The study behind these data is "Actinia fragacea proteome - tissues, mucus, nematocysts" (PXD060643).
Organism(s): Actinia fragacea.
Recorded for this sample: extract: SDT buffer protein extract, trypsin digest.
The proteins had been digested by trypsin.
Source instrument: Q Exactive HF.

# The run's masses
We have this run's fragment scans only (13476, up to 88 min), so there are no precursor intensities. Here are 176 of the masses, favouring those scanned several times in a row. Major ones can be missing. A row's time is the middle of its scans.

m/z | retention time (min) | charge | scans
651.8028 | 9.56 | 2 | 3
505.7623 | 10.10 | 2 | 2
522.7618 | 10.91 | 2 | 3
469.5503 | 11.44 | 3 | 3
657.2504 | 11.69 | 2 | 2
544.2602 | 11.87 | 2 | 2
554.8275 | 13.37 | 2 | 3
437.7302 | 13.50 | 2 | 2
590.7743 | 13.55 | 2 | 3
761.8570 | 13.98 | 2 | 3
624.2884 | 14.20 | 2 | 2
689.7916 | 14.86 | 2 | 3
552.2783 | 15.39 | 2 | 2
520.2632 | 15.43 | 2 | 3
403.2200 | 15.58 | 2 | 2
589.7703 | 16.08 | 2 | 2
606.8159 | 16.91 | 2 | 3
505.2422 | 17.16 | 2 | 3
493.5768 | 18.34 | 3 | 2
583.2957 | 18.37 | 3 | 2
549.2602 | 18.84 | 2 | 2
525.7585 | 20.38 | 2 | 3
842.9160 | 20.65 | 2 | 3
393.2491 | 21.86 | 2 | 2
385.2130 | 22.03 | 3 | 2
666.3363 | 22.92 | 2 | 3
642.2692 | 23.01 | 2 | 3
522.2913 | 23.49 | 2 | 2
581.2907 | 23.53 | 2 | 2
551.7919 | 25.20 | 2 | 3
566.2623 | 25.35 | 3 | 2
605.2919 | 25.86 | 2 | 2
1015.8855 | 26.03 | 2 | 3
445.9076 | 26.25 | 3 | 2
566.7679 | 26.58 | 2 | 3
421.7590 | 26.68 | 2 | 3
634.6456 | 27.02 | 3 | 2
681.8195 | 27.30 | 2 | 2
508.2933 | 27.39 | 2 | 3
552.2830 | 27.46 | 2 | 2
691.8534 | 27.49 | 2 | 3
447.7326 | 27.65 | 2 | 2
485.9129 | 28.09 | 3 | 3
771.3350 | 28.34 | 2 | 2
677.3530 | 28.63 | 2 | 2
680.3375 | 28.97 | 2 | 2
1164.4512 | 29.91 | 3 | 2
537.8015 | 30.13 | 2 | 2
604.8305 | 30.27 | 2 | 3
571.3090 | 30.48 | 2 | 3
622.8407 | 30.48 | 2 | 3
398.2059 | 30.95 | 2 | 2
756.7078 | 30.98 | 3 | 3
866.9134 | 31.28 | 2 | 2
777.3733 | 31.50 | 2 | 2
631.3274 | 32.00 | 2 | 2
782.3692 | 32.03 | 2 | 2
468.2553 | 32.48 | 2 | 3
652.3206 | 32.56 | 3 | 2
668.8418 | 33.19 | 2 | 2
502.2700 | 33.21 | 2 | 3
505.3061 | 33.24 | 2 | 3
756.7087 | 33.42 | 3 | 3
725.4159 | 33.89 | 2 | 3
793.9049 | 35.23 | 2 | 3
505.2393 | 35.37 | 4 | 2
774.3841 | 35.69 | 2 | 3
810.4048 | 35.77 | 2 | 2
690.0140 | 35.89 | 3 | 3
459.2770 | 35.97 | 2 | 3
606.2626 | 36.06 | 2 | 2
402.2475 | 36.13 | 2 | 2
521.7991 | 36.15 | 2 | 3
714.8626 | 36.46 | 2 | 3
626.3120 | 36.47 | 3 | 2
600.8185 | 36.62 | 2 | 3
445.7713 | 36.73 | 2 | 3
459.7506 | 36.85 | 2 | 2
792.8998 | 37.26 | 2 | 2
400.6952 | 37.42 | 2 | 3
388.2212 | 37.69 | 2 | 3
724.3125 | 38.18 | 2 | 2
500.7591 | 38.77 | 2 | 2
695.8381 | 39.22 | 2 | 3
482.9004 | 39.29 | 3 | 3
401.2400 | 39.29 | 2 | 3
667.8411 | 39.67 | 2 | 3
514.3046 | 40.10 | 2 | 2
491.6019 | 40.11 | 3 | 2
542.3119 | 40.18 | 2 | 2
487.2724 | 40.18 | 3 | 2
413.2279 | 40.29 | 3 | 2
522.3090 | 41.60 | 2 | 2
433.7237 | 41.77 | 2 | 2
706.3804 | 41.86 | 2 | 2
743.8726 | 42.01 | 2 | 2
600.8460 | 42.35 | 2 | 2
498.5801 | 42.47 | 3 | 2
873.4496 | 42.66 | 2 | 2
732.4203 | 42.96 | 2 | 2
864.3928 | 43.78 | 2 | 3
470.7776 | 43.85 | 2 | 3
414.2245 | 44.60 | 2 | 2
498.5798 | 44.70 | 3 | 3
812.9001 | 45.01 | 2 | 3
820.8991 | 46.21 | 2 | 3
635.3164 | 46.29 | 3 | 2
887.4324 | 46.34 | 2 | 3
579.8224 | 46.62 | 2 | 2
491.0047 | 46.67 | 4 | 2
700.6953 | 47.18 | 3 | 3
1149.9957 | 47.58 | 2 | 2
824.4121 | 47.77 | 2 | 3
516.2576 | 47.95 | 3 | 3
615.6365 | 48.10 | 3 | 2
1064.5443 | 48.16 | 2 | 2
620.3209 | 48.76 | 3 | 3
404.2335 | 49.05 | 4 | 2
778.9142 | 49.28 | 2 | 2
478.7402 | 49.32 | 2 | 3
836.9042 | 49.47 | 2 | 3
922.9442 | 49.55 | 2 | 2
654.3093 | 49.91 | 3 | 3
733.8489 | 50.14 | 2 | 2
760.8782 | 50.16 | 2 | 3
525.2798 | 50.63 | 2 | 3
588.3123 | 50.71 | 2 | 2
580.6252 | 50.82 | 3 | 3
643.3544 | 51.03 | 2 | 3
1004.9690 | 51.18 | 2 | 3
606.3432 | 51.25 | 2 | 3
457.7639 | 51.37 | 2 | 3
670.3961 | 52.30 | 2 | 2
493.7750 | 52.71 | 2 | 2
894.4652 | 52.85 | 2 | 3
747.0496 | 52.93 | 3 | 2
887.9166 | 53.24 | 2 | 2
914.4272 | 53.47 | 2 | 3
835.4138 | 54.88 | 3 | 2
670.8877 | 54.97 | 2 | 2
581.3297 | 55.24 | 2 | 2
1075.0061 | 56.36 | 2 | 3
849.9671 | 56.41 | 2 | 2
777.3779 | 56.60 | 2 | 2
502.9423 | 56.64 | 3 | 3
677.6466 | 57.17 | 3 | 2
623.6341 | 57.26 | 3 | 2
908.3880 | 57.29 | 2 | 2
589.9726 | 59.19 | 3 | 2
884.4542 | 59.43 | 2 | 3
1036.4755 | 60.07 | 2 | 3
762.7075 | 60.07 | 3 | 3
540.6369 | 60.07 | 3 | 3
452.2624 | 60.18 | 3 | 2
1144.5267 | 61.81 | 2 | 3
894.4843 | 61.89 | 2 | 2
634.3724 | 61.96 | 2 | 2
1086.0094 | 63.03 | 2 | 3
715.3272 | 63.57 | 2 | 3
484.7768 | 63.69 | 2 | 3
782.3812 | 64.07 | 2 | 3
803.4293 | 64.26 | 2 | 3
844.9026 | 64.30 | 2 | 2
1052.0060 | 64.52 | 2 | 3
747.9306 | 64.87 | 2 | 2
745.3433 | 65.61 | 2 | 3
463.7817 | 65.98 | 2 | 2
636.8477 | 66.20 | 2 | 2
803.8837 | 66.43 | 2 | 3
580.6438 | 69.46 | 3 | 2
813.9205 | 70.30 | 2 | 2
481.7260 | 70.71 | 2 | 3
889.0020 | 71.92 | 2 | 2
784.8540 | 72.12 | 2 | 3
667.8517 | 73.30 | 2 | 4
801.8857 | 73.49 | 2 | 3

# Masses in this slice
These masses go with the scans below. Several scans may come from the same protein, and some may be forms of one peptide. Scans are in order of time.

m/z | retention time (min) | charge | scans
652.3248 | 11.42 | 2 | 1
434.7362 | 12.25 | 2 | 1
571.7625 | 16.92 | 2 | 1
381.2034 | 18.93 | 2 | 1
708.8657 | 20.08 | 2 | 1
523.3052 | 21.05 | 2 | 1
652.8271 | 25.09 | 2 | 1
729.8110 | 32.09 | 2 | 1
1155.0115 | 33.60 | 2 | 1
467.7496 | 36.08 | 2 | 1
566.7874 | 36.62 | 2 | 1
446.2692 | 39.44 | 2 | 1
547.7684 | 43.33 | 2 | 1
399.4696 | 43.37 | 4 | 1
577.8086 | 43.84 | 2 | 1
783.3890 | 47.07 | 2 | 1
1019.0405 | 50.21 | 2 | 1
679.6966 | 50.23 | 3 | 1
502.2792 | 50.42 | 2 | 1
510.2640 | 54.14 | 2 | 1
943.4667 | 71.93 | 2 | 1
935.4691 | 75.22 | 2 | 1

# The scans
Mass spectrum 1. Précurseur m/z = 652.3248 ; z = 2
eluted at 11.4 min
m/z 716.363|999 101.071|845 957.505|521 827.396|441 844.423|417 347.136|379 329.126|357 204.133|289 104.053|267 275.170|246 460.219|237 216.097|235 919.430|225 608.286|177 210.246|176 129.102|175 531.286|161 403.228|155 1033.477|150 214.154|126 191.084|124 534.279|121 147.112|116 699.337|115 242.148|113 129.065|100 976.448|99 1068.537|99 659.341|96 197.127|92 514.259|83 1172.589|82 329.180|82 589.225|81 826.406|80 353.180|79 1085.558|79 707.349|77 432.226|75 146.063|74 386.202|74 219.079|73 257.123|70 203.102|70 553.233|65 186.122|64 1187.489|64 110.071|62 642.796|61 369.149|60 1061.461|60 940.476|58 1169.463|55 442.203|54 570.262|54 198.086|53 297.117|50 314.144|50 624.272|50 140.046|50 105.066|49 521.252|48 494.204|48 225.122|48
Call: MSQLQGQQQAGK - 0.99
Assignments: imm Q 101.071 | imm M 104.053 | AG internal 129.065 | y1-H2O 129.102 | y1 147.112 | y2-H2O 186.122 | a2 191.084 | SQ-H2O internal 198.086 | y2 204.133 | QL-CO internal 214.154 | SQ internal 216.097 | b2 219.079 | QL internal 242.148 | QQ internal 257.123 | y3 275.170 | QGQ internal 314.144 | b3-H2O 329.126 | SQL internal 329.180 | b3 347.136 | y4-NH3 386.202 | y4 403.228 | a4 432.226 | QGQQ internal 442.203 | b4 460.219 | y5-NH3 514.259 | y5 531.286 | b5-H2O 570.262 | y6 659.341 | y7-NH3 699.337 | y7 716.363 | y8-NH3 827.396 | y8 844.423 | y9-NH3 940.476 | y9 957.505 | y10-NH3 1068.537 | y10 1085.558 | y11 1172.589

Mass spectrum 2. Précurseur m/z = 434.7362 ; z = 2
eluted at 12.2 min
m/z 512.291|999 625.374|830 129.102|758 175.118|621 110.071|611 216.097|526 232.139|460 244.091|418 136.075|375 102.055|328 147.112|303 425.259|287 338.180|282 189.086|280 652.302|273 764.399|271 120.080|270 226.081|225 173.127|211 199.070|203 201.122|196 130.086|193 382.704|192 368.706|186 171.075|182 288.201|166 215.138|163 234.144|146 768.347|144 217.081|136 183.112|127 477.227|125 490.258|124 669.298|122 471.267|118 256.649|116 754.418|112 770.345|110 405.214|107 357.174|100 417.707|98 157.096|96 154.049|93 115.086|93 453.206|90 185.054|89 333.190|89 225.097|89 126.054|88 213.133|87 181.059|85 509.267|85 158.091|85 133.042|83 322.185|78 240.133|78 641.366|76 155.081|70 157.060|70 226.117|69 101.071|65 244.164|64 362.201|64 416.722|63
Call: NELSHLR - 0.99
Assignments: imm E 102.055 | imm H 110.071 | y1-NH3 158.091 | y1 175.118 | a2 216.097 | b2-H2O 226.081 | b2 244.091 | y4^2+ 256.649 | y2 288.201 | LSH internal 338.180 | b3 357.174 | y6-H2O^2+ 368.706 | y3 425.259 | y4 512.291 | y5 625.374 | y6 754.418

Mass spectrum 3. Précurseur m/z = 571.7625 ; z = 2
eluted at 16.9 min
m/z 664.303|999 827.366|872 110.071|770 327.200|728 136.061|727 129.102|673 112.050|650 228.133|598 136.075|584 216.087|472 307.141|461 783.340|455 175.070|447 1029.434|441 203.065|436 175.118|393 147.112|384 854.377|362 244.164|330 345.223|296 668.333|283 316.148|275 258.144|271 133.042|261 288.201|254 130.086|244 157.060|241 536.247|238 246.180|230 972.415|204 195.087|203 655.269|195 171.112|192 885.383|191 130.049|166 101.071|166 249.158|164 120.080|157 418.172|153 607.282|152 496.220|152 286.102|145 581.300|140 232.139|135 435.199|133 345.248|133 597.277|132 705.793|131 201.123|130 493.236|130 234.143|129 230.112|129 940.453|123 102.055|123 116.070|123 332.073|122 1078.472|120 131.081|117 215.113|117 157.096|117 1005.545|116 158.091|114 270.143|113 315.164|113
Call: IGSGC(cam)SSYVGR - 0.90
Assignments: imm C(cam) 133.042 | imm Y 136.075 | y1-NH3 158.091 | b2 171.112 | y1 175.118 | y2-NH3 215.113 | y2 232.139 | b3 258.144 | b4 315.164 | y5 581.300 | y6 668.333 | y8 885.383 | y9 972.415 | y10 1029.434

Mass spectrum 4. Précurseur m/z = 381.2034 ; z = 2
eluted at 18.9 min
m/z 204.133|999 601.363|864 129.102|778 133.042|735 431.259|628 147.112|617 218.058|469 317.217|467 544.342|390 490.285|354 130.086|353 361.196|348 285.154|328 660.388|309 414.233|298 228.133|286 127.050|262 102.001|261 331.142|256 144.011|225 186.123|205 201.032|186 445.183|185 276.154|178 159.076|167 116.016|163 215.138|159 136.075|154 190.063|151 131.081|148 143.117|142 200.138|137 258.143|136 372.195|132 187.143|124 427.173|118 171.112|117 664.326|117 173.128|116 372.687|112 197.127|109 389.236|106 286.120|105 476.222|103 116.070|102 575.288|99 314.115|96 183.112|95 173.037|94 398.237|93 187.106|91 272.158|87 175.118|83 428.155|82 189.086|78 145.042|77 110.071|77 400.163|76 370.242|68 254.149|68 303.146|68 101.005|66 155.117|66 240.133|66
Call: C(cam)GLNLGK - 0.99
Assignments: y1-H2O 129.102 | y1-NH3 130.086 | a1 133.042 | GL-CO internal 143.117 | y1 147.112 | GL internal 171.112 | y2-H2O 186.123 | y2-NH3 187.106 | a2 190.063 | LN-CO internal 200.138 | y2 204.133 | b2 218.058 | LN internal 228.133 | GLN internal 285.154 | a3 303.146 | y3 317.217 | b3 331.142 | parent-H2O^2+ 372.195 | parent-NH3^2+ 372.687 | GLNL internal 398.237 | y4-NH3 414.233 | b4-H2O 427.173 | b4-NH3 428.155 | y4 431.259 | b4 445.183 | y5 544.342 | y6 601.363

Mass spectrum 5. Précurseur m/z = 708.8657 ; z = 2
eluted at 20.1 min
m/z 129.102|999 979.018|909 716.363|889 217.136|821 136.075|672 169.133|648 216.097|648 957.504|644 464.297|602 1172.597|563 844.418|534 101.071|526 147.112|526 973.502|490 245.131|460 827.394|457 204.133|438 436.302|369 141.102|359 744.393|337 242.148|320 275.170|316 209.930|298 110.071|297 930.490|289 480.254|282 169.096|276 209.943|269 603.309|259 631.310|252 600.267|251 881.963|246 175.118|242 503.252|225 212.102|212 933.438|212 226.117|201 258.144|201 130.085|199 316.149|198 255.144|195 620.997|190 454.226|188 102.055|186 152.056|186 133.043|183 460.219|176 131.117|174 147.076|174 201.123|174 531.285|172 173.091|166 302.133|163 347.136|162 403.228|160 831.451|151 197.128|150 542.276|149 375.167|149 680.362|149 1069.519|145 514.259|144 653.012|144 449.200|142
Compared with scan 1, this peptide measures about 113.08 Da heavier. Recurring here: scan 1's y2, y3, y4, y5, y7, y8, y9 and y11. Moved by the same mass: that scan's b3 to 460.219 (b4 here).
Call: LMSQLQGQQQAGK - 0.99
Assignments: imm Q 101.071 | y1-H2O 129.102 | y1-NH3 130.085 | y1 147.112 | y2 204.133 | a2 217.136 | b2 245.131 | y3-NH3 258.144 | y3 275.170 | MSQ internal 347.136 | y4 403.228 | b4 460.219 | y5-NH3 514.259 | y5 531.285 | y7 716.363 | y8-NH3 827.394 | y8 844.418 | y9 957.504 | y11 1172.597

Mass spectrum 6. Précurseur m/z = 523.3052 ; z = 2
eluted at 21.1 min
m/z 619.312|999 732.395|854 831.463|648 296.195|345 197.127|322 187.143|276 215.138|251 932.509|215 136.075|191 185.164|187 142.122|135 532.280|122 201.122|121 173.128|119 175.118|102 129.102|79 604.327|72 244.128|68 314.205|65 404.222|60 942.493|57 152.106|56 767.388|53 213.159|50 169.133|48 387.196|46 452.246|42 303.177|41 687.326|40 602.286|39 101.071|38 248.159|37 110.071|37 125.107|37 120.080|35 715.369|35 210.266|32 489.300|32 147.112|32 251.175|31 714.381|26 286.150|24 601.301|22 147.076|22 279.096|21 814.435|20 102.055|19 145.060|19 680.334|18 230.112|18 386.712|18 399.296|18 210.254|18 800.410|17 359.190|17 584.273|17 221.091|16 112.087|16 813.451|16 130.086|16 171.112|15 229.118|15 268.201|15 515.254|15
Call: LTVISQTQR - 0.99
Assignments: imm Q 101.071 | imm R-NH3 112.087 | TV-CO internal 173.128 | y1 175.118 | VI-CO internal 185.164 | a2 187.143 | b2-H2O 197.127 | TV internal 201.122 | VI internal 213.159 | b2 215.138 | QT internal 230.112 | y2-NH3 286.150 | b3-H2O 296.195 | y2 303.177 | b3 314.205 | y3-NH3 387.196 | y3 404.222 | y4-NH3 515.254 | y4 532.280 | y5-H2O 601.301 | y5-NH3 602.286 | y5 619.312 | y6-H2O 714.381 | y6-NH3 715.369 | y6 732.395 | y7-H2O 813.451 | y7-NH3 814.435 | y7 831.463 | y8 932.509

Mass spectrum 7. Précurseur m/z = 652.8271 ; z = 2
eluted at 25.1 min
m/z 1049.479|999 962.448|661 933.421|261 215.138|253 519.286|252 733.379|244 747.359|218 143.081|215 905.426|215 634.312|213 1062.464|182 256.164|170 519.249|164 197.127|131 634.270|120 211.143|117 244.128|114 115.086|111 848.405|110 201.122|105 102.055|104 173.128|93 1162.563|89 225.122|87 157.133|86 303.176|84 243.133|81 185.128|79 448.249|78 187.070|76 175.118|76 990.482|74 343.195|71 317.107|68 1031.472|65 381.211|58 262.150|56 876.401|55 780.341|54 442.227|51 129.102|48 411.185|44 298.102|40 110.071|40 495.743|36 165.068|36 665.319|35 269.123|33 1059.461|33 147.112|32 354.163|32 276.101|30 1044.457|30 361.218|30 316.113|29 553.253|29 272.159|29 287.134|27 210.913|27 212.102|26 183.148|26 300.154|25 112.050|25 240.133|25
Call: AALSGGDVDASVSR - 0.99
Assignments: a2 115.086 | b2 143.081 | AL-CO internal 157.133 | LS-CO internal 173.128 | y1 175.118 | AL internal 185.128 | DA internal 187.070 | LS internal 201.122 | b3 256.164 | y2 262.150 | ALS internal 272.159 | SGGD internal 317.107 | b4 343.195 | y3 361.218 | y4 448.249 | y5 519.286 | y6 634.312 | y7 733.379 | y8 848.405 | y9 905.426 | y10 962.448 | y11-H2O 1031.472 | y11 1049.479 | y12 1162.563

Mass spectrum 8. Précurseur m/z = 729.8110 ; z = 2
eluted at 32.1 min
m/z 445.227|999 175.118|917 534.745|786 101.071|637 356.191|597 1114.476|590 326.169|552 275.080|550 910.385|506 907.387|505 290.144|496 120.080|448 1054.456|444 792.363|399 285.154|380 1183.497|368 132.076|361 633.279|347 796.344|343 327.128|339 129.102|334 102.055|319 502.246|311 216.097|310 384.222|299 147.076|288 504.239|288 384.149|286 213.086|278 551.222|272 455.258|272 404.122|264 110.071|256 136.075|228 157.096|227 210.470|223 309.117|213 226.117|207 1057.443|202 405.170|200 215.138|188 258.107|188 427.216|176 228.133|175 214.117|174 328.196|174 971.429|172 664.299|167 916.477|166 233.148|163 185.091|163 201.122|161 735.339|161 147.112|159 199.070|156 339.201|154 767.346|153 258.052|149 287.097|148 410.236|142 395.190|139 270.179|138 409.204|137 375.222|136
Call: ESQGFNYEVDDR - 0.99
Assignments: imm Q 101.071 | a1 102.055 | imm F 120.080 | imm Y 136.075 | y1 175.118 | b2-H2O 199.070 | y2 290.144 | b3-H2O 327.128 | b4-H2O 384.149 | y3 405.170 | y4 504.239 | y5 633.279 | y6 796.344 | y7 910.385 | y8 1057.443 | y9 1114.476

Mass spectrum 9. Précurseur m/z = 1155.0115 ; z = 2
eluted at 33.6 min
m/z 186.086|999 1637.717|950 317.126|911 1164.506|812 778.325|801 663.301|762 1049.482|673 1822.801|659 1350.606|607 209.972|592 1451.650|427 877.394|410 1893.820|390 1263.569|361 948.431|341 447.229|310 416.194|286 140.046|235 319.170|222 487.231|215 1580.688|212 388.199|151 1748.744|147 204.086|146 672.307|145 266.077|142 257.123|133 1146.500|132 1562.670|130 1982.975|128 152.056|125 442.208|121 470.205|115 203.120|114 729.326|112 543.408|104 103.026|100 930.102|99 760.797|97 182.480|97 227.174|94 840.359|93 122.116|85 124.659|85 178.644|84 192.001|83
Call: GQMVAGQGETSVDTAVDSEQSGR - 0.90
Assignments: b2 186.086 | AGQ internal 257.123 | b3 317.126 | y3 319.170 | a4 388.199 | b4 416.194 | y4 447.229 | b5-NH3 470.205 | b5 487.231 | y6 663.301 | b7 672.307 | b8 729.326 | y7 778.325 | b9-H2O 840.359 | y8 877.394 | y9 948.431 | y10 1049.482 | parent-NH3^2+ 1146.500 | y11 1164.506 | y12 1263.569 | y13 1350.606 | y14 1451.650 | y15-H2O 1562.670 | y15 1580.688 | y16 1637.717 | y17-NH3 1748.744 | y18 1822.801 | y19 1893.820

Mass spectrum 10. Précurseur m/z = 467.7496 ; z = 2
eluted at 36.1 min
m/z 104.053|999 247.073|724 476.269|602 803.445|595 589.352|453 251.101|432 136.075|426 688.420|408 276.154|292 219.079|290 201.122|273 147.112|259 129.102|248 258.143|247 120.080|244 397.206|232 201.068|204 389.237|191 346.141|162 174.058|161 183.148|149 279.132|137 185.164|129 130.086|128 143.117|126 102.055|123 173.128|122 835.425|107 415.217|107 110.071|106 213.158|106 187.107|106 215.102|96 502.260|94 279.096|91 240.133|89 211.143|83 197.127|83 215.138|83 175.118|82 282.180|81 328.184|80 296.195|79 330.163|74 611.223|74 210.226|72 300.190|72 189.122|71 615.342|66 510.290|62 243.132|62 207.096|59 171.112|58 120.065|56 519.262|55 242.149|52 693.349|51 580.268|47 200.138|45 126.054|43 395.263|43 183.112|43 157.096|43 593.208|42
Call: MDVISIEK - 0.99
Assignments: imm E 102.055 | imm M 104.053 | y1-H2O 129.102 | y1-NH3 130.086 | y1 147.112 | IS-CO internal 173.128 | IS-H2O internal 183.112 | VI-CO internal 185.164 | DV-CO internal 187.107 | IS internal 201.122 | VI internal 213.158 | DV internal 215.102 | IE-CO internal 215.138 | a2 219.079 | IE internal 243.132 | b2 247.073 | y2-H2O 258.143 | y2 276.154 | VIS-H2O internal 282.180 | VIS internal 300.190 | DVI internal 328.184 | SIE internal 330.163 | b3 346.141 | y3 389.237 | DVIS internal 415.217 | y4 476.269 | y5 589.352 | y6 688.420 | y7 803.445

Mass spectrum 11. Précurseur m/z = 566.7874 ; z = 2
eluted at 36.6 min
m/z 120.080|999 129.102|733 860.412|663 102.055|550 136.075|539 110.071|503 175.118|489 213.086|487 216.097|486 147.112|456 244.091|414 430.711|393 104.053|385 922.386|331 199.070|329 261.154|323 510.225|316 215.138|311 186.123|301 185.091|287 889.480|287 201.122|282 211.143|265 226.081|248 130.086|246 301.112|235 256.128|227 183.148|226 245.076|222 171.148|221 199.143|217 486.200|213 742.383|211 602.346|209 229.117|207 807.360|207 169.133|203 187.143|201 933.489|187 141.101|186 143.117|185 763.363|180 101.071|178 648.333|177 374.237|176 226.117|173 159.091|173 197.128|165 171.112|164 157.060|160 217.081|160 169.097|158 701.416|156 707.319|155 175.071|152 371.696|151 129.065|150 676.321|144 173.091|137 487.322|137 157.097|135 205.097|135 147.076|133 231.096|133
Call: unassigned

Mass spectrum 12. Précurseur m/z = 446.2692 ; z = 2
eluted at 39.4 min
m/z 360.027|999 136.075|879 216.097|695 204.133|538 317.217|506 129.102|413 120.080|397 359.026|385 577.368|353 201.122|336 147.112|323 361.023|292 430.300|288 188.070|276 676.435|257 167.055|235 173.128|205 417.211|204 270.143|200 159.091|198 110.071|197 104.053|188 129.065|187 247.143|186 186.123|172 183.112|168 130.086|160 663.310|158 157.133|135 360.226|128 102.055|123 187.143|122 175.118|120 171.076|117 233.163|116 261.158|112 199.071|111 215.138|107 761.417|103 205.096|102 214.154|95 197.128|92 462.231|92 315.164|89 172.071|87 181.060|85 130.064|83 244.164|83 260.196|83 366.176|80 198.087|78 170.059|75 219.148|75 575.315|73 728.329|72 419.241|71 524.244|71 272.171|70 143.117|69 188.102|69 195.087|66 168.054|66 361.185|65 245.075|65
Call: TNVFIIGK - 0.99
Assignments: imm F 120.080 | y1-H2O 129.102 | y1-NH3 130.086 | y1 147.112 | y2-H2O 186.123 | a2 188.102 | b2-H2O 198.087 | b2-NH3 199.071 | y2 204.133 | b2 216.097 | b3 315.164 | y3 317.217 | VFI internal 360.226 | NVF internal 361.185 | y4 430.300 | b4 462.231 | b5 575.315 | y5 577.368 | y6 676.435

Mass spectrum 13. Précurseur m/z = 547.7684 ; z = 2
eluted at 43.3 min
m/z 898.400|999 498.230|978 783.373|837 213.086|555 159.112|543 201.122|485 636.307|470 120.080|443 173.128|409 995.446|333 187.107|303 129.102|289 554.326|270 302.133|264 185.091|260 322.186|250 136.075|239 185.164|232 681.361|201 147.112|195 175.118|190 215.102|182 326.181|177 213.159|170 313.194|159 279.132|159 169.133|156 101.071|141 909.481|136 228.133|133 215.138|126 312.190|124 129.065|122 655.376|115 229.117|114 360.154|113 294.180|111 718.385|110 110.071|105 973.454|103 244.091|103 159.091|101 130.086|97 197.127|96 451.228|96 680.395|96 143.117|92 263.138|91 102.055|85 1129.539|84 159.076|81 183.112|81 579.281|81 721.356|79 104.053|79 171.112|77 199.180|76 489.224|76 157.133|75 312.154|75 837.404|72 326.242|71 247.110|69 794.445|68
Call: VPDFGQEFR - 0.99
Assignments: imm Q 101.071 | imm E 102.055 | imm F 120.080 | a2 169.133 | y1 175.118 | b2 197.127 | b3 312.154 | y2 322.186 | PDF internal 360.154 | y3 451.228 | y8-H2O^2+ 489.224 | y8^2+ 498.230 | y4 579.281 | y5 636.307 | y6 783.373 | y7 898.400 | y8 995.446

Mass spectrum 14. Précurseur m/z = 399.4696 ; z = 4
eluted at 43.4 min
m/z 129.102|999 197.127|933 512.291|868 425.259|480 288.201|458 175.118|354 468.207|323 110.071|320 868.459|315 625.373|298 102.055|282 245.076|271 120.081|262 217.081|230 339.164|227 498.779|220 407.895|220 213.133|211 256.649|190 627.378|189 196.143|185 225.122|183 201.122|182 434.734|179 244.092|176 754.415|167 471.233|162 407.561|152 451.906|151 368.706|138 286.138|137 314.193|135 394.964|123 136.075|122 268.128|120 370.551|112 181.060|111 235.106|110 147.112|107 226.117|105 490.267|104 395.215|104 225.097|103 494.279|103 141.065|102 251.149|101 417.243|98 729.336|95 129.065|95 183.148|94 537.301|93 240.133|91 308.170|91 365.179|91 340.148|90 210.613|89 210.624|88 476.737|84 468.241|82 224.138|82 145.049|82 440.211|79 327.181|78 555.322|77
Relative to scan 2, the neutral mass is about 726.39 Da heavier. Shared peaks include that scan's y1, y2, y3, y4, y4^2+, y5 and y6.
Call: QLDELKNELSHLR - 0.99
Assignments: imm E 102.055 | imm H 110.071 | y1 175.118 | LS internal 201.122 | y3^2+ 213.133 | DE-CO internal 217.081 | b2-H2O 224.138 | SH internal 225.097 | b2-NH3 225.122 | NE internal 244.092 | DE internal 245.076 | HL internal 251.149 | y4^2+ 256.649 | y2 288.201 | b3-H2O 339.164 | b3-NH3 340.148 | y6-H2O^2+ 368.706 | y9^3+ 370.551 | parent-H2O^4+ 394.964 | parent-H2O^4+ 13C 395.215 | y3 425.259 | y7^2+ 434.734 | y11^3+ 451.906 | b4-H2O 468.207 | b8-H2O^2+ 476.737 | y8-NH3^2+ 490.267 | y4-H2O 494.279 | y8^2+ 498.779 | y4 512.291 | y9^2+ 555.322 | y5 625.373 | y6 754.415 | y7 868.459

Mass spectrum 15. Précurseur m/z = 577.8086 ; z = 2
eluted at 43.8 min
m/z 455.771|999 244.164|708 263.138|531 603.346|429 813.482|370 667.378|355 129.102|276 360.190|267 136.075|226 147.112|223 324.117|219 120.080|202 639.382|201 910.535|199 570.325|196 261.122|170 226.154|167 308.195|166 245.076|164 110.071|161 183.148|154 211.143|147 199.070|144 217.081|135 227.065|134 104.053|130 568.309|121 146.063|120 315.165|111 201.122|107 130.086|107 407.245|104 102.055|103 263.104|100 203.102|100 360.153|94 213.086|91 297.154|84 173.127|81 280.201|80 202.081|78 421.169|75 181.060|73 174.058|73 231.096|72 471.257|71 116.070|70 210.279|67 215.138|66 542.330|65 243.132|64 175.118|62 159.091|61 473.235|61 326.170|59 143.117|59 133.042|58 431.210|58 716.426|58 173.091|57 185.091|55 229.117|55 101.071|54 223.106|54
Call: EDPPLPYVPK - 0.99
Assignments: a1 102.055 | y1-H2O 129.102 | y1-NH3 130.086 | imm Y 136.075 | y1 147.112 | PL-CO internal 183.148 | DP-CO internal 185.091 | PL internal 211.143 | DP internal 213.086 | a2 217.081 | y2-H2O 226.154 | b2-H2O 227.065 | y2 244.164 | b2 245.076 | PY internal 261.122 | YV internal 263.138 | PPL internal 308.195 | b3-H2O 324.117 | PYV internal 360.190 | y7^2+ 407.245 | b4-H2O 421.169 | y8^2+ 455.771 | PLPY internal 471.257 | PPLPY internal 568.309 | PLPYV internal 570.325 | y5 603.346 | PPLPYV internal 667.378 | y6 716.426 | y7 813.482 | y8 910.535

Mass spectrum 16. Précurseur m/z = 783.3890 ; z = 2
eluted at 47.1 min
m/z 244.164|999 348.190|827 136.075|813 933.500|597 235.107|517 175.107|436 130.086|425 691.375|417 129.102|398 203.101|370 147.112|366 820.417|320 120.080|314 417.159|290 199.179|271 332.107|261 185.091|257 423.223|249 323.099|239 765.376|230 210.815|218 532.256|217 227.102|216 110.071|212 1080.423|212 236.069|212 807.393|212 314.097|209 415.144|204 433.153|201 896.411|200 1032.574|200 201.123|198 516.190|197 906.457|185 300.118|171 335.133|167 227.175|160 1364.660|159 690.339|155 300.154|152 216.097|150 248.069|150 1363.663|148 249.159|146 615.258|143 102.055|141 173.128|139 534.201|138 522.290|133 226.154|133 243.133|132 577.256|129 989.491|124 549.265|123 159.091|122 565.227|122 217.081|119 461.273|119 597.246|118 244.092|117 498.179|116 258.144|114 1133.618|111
Call: TTDDTVLEGYNIPK - 0.99
Assignments: imm E 102.055 | y1-H2O 129.102 | y1-NH3 130.086 | imm Y 136.075 | y1 147.112 | TV-CO internal 173.128 | a2 175.107 | b2-H2O 185.091 | TV internal 201.123 | b2 203.101 | TD internal 217.081 | y2-H2O 226.154 | LE internal 243.133 | y2 244.164 | b3-H2O 300.118 | LEG internal 300.154 | TDD-H2O internal 314.097 | TDD internal 332.107 | GYN internal 335.133 | b4-H2O 415.144 | b4 433.153 | b5-H2O 516.190 | b5 534.201 | b6-H2O 615.258 | y6 691.375 | y7 820.417 | y8 933.500 | y9 1032.574 | y10 1133.618 | y12 1363.663 | y12 13C 1364.660

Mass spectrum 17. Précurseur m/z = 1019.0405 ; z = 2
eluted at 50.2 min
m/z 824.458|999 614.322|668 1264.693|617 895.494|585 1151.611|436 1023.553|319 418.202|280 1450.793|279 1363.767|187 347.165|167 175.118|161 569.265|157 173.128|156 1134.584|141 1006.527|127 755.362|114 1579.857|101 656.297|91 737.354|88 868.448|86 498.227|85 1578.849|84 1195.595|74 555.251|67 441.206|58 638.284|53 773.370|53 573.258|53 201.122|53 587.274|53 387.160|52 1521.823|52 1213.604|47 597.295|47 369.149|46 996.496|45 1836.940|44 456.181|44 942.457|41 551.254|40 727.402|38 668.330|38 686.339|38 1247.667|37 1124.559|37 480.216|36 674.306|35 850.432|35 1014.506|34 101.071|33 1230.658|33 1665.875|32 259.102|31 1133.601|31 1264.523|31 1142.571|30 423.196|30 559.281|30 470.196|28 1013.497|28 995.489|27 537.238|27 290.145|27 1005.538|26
Call: TVGGGSGASVLQQAPLPVAGDR - 0.99
Assignments: imm Q 101.071 | a2 173.128 | y1 175.118 | b2 201.122 | GGGS internal 259.102 | y2 290.145 | y3 347.165 | y4 418.202 | b6-H2O 441.206 | b7-H2O 498.227 | a8 559.281 | b8-H2O 569.265 | b8 587.274 | y6-NH3 597.295 | y6 614.322 | b9-H2O 656.297 | b9 674.306 | y7 727.402 | b10-H2O 755.362 | b10 773.370 | y8 824.458 | b11-H2O 868.448 | y9 895.494 | b12-H2O 996.496 | y10-H2O 1005.538 | y10-NH3 1006.527 | b12 1014.506 | y10 1023.553 | b13-H2O 1124.559 | y11-H2O 1133.601 | y11-NH3 1134.584 | b13 1142.571 | y11 1151.611 | b14-H2O 1195.595 | b14 1213.604 | y12-NH3 1247.667 | y12 1264.693 | y13 1363.767 | y14 1450.793 | y15 1521.823 | y16 1578.849 | y16 13C 1579.857 | y17 1665.875 | y20 1836.940

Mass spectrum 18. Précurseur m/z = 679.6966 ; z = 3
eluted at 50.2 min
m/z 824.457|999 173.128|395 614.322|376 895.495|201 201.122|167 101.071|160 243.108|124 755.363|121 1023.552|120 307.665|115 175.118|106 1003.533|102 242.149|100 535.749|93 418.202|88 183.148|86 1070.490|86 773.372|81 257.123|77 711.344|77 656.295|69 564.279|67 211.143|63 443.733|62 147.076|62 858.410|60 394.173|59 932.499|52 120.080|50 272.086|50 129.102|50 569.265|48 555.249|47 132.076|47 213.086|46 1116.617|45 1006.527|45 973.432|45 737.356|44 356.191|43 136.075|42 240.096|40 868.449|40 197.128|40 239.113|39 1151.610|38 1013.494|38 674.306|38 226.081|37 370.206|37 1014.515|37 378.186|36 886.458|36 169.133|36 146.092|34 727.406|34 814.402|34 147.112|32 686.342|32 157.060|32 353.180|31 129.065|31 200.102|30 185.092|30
Same neutral mass as scan 17, at another charge and at about the same time. Recurring here: that scan's y1, y4, y6, y7, y8, y9, y10 and y11.
Call: TVGGGSGASVLQQAPLPVAGDR - 0.99
Assignments: imm Q 101.071 | GA internal 129.065 | PV-CO internal 169.133 | a2 173.128 | y1 175.118 | PL-CO internal 183.148 | PV internal 197.128 | QA internal 200.102 | b2 201.122 | PL internal 211.143 | LQ internal 242.149 | QQ internal 257.123 | y6^2+ 307.665 | LQQ internal 370.206 | y4 418.202 | b8-H2O 569.265 | y6 614.322 | b9-H2O 656.295 | b9 674.306 | y7 727.406 | b10-H2O 755.363 | b10 773.372 | y8 824.457 | b11-H2O 868.449 | b11 886.458 | y9 895.495 | y10-NH3 1006.527 | b12 1014.515 | y10 1023.552 | y11 1151.610

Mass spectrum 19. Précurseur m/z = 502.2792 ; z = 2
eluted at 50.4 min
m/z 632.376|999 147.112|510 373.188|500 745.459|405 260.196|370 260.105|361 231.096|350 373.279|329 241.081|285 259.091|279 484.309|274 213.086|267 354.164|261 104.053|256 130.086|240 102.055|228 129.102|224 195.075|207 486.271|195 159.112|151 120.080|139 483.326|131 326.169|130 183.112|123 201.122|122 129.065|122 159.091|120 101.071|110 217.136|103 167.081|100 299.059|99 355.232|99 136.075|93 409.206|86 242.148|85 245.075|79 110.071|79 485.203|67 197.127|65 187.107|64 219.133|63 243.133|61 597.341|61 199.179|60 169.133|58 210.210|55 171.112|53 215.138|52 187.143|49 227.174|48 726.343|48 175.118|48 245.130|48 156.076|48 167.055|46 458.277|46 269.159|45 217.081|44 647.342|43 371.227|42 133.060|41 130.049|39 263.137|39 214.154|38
Call: EEIMQLLK - 0.85 or another sequence or form - 0.15
Assignments: imm Q 101.071 | a1 102.055 | imm M 104.053 | y1-H2O 129.102 | y1-NH3 130.086 | y1 147.112 | LL-CO internal 199.179 | QL-CO internal 214.154 | EI-CO internal 215.138 | IM-CO internal 217.136 | LL internal 227.174 | a2 231.096 | b2-H2O 241.081 | QL internal 242.148 | EI internal 243.133 | IM internal 245.130 | b2 259.091 | MQ internal 260.105 | y2 260.196 | b3-H2O 354.164 | QLL internal 355.232 | IMQ internal 373.188 | y3 373.279 | y4-H2O 483.326 | y4-NH3 484.309 | b4-H2O 485.203 | IMQL internal 486.271 | y5 632.376 | b6-H2O 726.343 | y6 745.459

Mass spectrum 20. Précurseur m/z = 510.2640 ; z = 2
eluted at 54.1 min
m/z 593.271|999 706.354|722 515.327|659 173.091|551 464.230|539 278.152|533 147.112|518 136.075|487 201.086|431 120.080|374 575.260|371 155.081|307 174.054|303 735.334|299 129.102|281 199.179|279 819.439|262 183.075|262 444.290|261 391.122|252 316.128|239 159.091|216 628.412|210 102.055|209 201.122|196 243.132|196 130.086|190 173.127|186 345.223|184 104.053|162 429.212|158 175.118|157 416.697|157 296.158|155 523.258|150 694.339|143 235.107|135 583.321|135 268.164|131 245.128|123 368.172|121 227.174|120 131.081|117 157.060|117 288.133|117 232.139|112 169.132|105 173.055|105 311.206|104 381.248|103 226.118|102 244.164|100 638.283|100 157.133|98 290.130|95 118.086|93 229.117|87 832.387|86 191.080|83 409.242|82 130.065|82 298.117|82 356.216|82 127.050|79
Call: EALIEWMK - 0.99
Assignments: a1 102.055 | imm M 104.053 | y1-H2O 129.102 | y1-NH3 130.086 | y1 147.112 | imm W 159.091 | a2 173.091 | b2-H2O 183.075 | LI-CO internal 199.179 | b2 201.086 | LI internal 227.174 | IE internal 243.132 | y2 278.152 | y4-H2O^2+ 288.133 | b3-H2O 296.158 | EW-H2O internal 298.117 | EW internal 316.128 | LIE internal 356.216 | b4-H2O 409.242 | IEW internal 429.212 | y3 464.230 | y4-H2O 575.260 | y4 593.271 | y5 706.354 | y6 819.439

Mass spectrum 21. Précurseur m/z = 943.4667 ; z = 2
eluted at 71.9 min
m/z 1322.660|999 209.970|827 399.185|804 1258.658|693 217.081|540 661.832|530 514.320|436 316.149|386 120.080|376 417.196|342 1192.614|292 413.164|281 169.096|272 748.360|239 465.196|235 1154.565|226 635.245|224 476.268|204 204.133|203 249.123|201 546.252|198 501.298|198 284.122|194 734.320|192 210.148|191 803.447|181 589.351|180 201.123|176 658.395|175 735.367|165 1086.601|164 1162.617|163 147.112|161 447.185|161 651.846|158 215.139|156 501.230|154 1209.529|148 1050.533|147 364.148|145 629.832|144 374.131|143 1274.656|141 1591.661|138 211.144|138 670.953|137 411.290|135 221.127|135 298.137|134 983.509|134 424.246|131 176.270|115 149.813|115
Compared with scan 10, the neutral mass is about 951.43 Da heavier. Shared peaks include that scan's y1, y4, y5 and y7.
Call: TDVTFPAGFM(ox)DVISIEK - 0.99
Assignments: imm F 120.080 | y1 147.112 | PA internal 169.096 | VT internal 201.123 | b2 217.081 | TF-CO internal 221.127 | TF internal 249.123 | b3-H2O 298.137 | b3 316.149 | b4-H2O 399.185 | b4 417.196 | y4 476.268 | b5-H2O 546.252 | y5 589.351 | y12-CH4SO^2+ 629.832 | PAGFM(ox)D internal 635.245 | y12^2+ 661.832 | y13^2+ 735.367 | y7 803.447 | y10 1154.565 | y12-CH4SO 1258.658 | y12 1322.660

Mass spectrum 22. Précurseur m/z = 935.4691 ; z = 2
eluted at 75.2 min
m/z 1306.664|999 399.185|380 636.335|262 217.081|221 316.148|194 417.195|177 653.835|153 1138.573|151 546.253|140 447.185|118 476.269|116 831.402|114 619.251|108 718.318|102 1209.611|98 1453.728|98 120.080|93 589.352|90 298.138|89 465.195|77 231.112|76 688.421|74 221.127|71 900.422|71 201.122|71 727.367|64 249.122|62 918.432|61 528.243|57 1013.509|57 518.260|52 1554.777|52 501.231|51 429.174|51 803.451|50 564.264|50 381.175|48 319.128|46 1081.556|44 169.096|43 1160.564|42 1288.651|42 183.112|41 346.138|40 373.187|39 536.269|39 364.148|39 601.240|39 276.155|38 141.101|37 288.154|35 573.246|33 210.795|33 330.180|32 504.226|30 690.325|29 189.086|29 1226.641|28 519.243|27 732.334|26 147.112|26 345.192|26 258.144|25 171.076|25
Against scan 21, this peptide measures about 16.00 Da lighter. Shared peaks include that scan's b2, b3, b4, y1, y4, y5 and y7. Shifted by that mass, divided by the ion's charge: scan 21's y10 to 1138.573, y12 to 1306.664, y12^2+ to 653.835, y13^2+ to 727.367.
Call: TDVTFPAGFMDVISIEK - 0.99
Assignments: imm F 120.080 | PA-CO internal 141.101 | y1 147.112 | PA internal 169.096 | VT-H2O internal 183.112 | a2 189.086 | VT internal 201.122 | b2 217.081 | TF-CO internal 221.127 | TF-H2O internal 231.112 | TF internal 249.122 | y2-H2O 258.144 | y2 276.155 | a3 288.154 | b3-H2O 298.138 | b3 316.148 | FPAG internal 373.187 | b4-H2O 399.185 | b4 417.195 | y4 476.269 | PAGFM internal 504.226 | a5 536.269 | b5-H2O 546.253 | b5 564.264 | y5 589.352 | PAGFMD internal 619.251 | y12^2+ 653.835 | y6 688.421 | y13^2+ 727.367 | y7 803.451 | b9-H2O 918.432 | y9 1081.556 | y10 1138.573 | y11 1209.611 | y12-H2O 1288.651 | y12 1306.664 | y13 1453.728 | y14 1554.777

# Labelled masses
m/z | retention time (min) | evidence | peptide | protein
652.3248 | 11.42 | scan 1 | MSQLQGQQQAGK | Mitochondrial import inner membrane translocase subunit (A0A6P8J380)
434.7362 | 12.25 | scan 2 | NELSHLR | Large ribosomal subunit protein uL29 (A0A6P8I0W4)
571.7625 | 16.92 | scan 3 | IGSGC(cam)SSYVGR | Metalloendopeptidase (A0A6P8J3F8)
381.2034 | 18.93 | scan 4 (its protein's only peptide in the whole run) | C(cam)GLNLGK | Keratinocyte proline-rich protein-like isoform X1 (A0A6P8HQG4) (or a close relative) (rests on one peptide)
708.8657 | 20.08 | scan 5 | LMSQLQGQQQAGK | Mitochondrial import inner membrane translocase subunit (A0A6P8J380)
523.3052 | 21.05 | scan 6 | LTVISQTQR | Large ribosomal subunit protein uL29 (A0A6P8I0W4)
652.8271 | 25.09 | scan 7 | AALSGGDVDASVSR | Metalloendopeptidase (A0A6P8J3F8)
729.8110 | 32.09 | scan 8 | ESQGFNYEVDDR | NADH dehydrogenase [ubiquinone] iron-sulfur protein 4, mitochondrial (A0A6P8I6V3)
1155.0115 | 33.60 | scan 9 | GQMVAGQGETSVDTAVDSEQSGR | NADH dehydrogenase [ubiquinone] iron-sulfur protein 4, mitochondrial (A0A6P8I6V3)
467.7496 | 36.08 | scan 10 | MDVISIEK | 40S ribosomal protein S4 (A0A6P8HDA6)
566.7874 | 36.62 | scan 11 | no label | -
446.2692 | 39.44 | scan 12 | TNVFIIGK | 40S ribosomal protein S4 (A0A6P8HDA6)
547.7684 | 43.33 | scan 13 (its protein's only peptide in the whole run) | VPDFGQEFR | Serine O-succinyltransferase-like isoform X2 (A0A6P8HK44) (rests on one peptide)
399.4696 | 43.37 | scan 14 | QLDELKNELSHLR | Large ribosomal subunit protein uL29 (A0A6P8I0W4)
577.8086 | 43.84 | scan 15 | EDPPLPYVPK | Probable protein disulfide-isomerase A4 isoform X1 (A0A6P8IXX3)
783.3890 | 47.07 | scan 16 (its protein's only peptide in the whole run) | TTDDTVLEGYNIPK | Steroid 21-hydroxylase (A0A6P8IAL8) (rests on one peptide)
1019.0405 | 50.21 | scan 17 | TVGGGSGASVLQQAPLPVAGDR | Chymotrypsinogen B-like (A0A6P8J8U4)
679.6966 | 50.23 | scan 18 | TVGGGSGASVLQQAPLPVAGDR | Chymotrypsinogen B-like (A0A6P8J8U4)
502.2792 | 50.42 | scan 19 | EEIMQLLK | EF-hand calcium-binding domain-containing protein 1-like (A0A6P8I007)
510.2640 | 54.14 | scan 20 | EALIEWMK | Probable protein disulfide-isomerase A4 isoform X1 (A0A6P8IXX3)
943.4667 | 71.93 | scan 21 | TDVTFPAGFM(ox)DVISIEK | 40S ribosomal protein S4 (A0A6P8HDA6)
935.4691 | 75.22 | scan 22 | TDVTFPAGFMDVISIEK | 40S ribosomal protein S4 (A0A6P8HDA6)

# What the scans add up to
- Scans 1 and 5: 2 peptides of Mitochondrial import inner membrane translocase subunit (LOC116308203, A0A6P8J380, Actinia tenebrosa). These scans cover residues 80-92 of its 92 residues.
- Scans 2, 6 and 14: 3 peptides of Large ribosomal subunit protein uL29 (LOC116294964, A0A6P8I0W4, Actinia tenebrosa). These scans cover residues 20-32 and 58-66 of its 123 residues.
- Scans 3 and 7: 2 peptides of Metalloendopeptidase (LOC116306207, A0A6P8J3F8, Actinia tenebrosa). These scans cover residues 41-54 and 114-124 of its 298 residues.
- Scans 8 and 9: 2 peptides of NADH dehydrogenase [ubiquinone] iron-sulfur protein 4, mitochondrial (LOC116296806, A0A6P8I6V3, Actinia tenebrosa). These scans cover residues 32-54 and 133-144 of its 169 residues.
- Scans 10, 12, 21 and 22: 3 peptides of 40S ribosomal protein S4 (LOC116290685, A0A6P8HDA6, Actinia tenebrosa). These scans cover residues 106-122 and 251-258 of its 290 residues.
- Scans 15 and 20: 2 peptides of Probable protein disulfide-isomerase A4 isoform X1 (LOC116305047, A0A6P8IXX3, Actinia tenebrosa). These scans cover residues 246-253 and 995-1004 of its 1111 residues.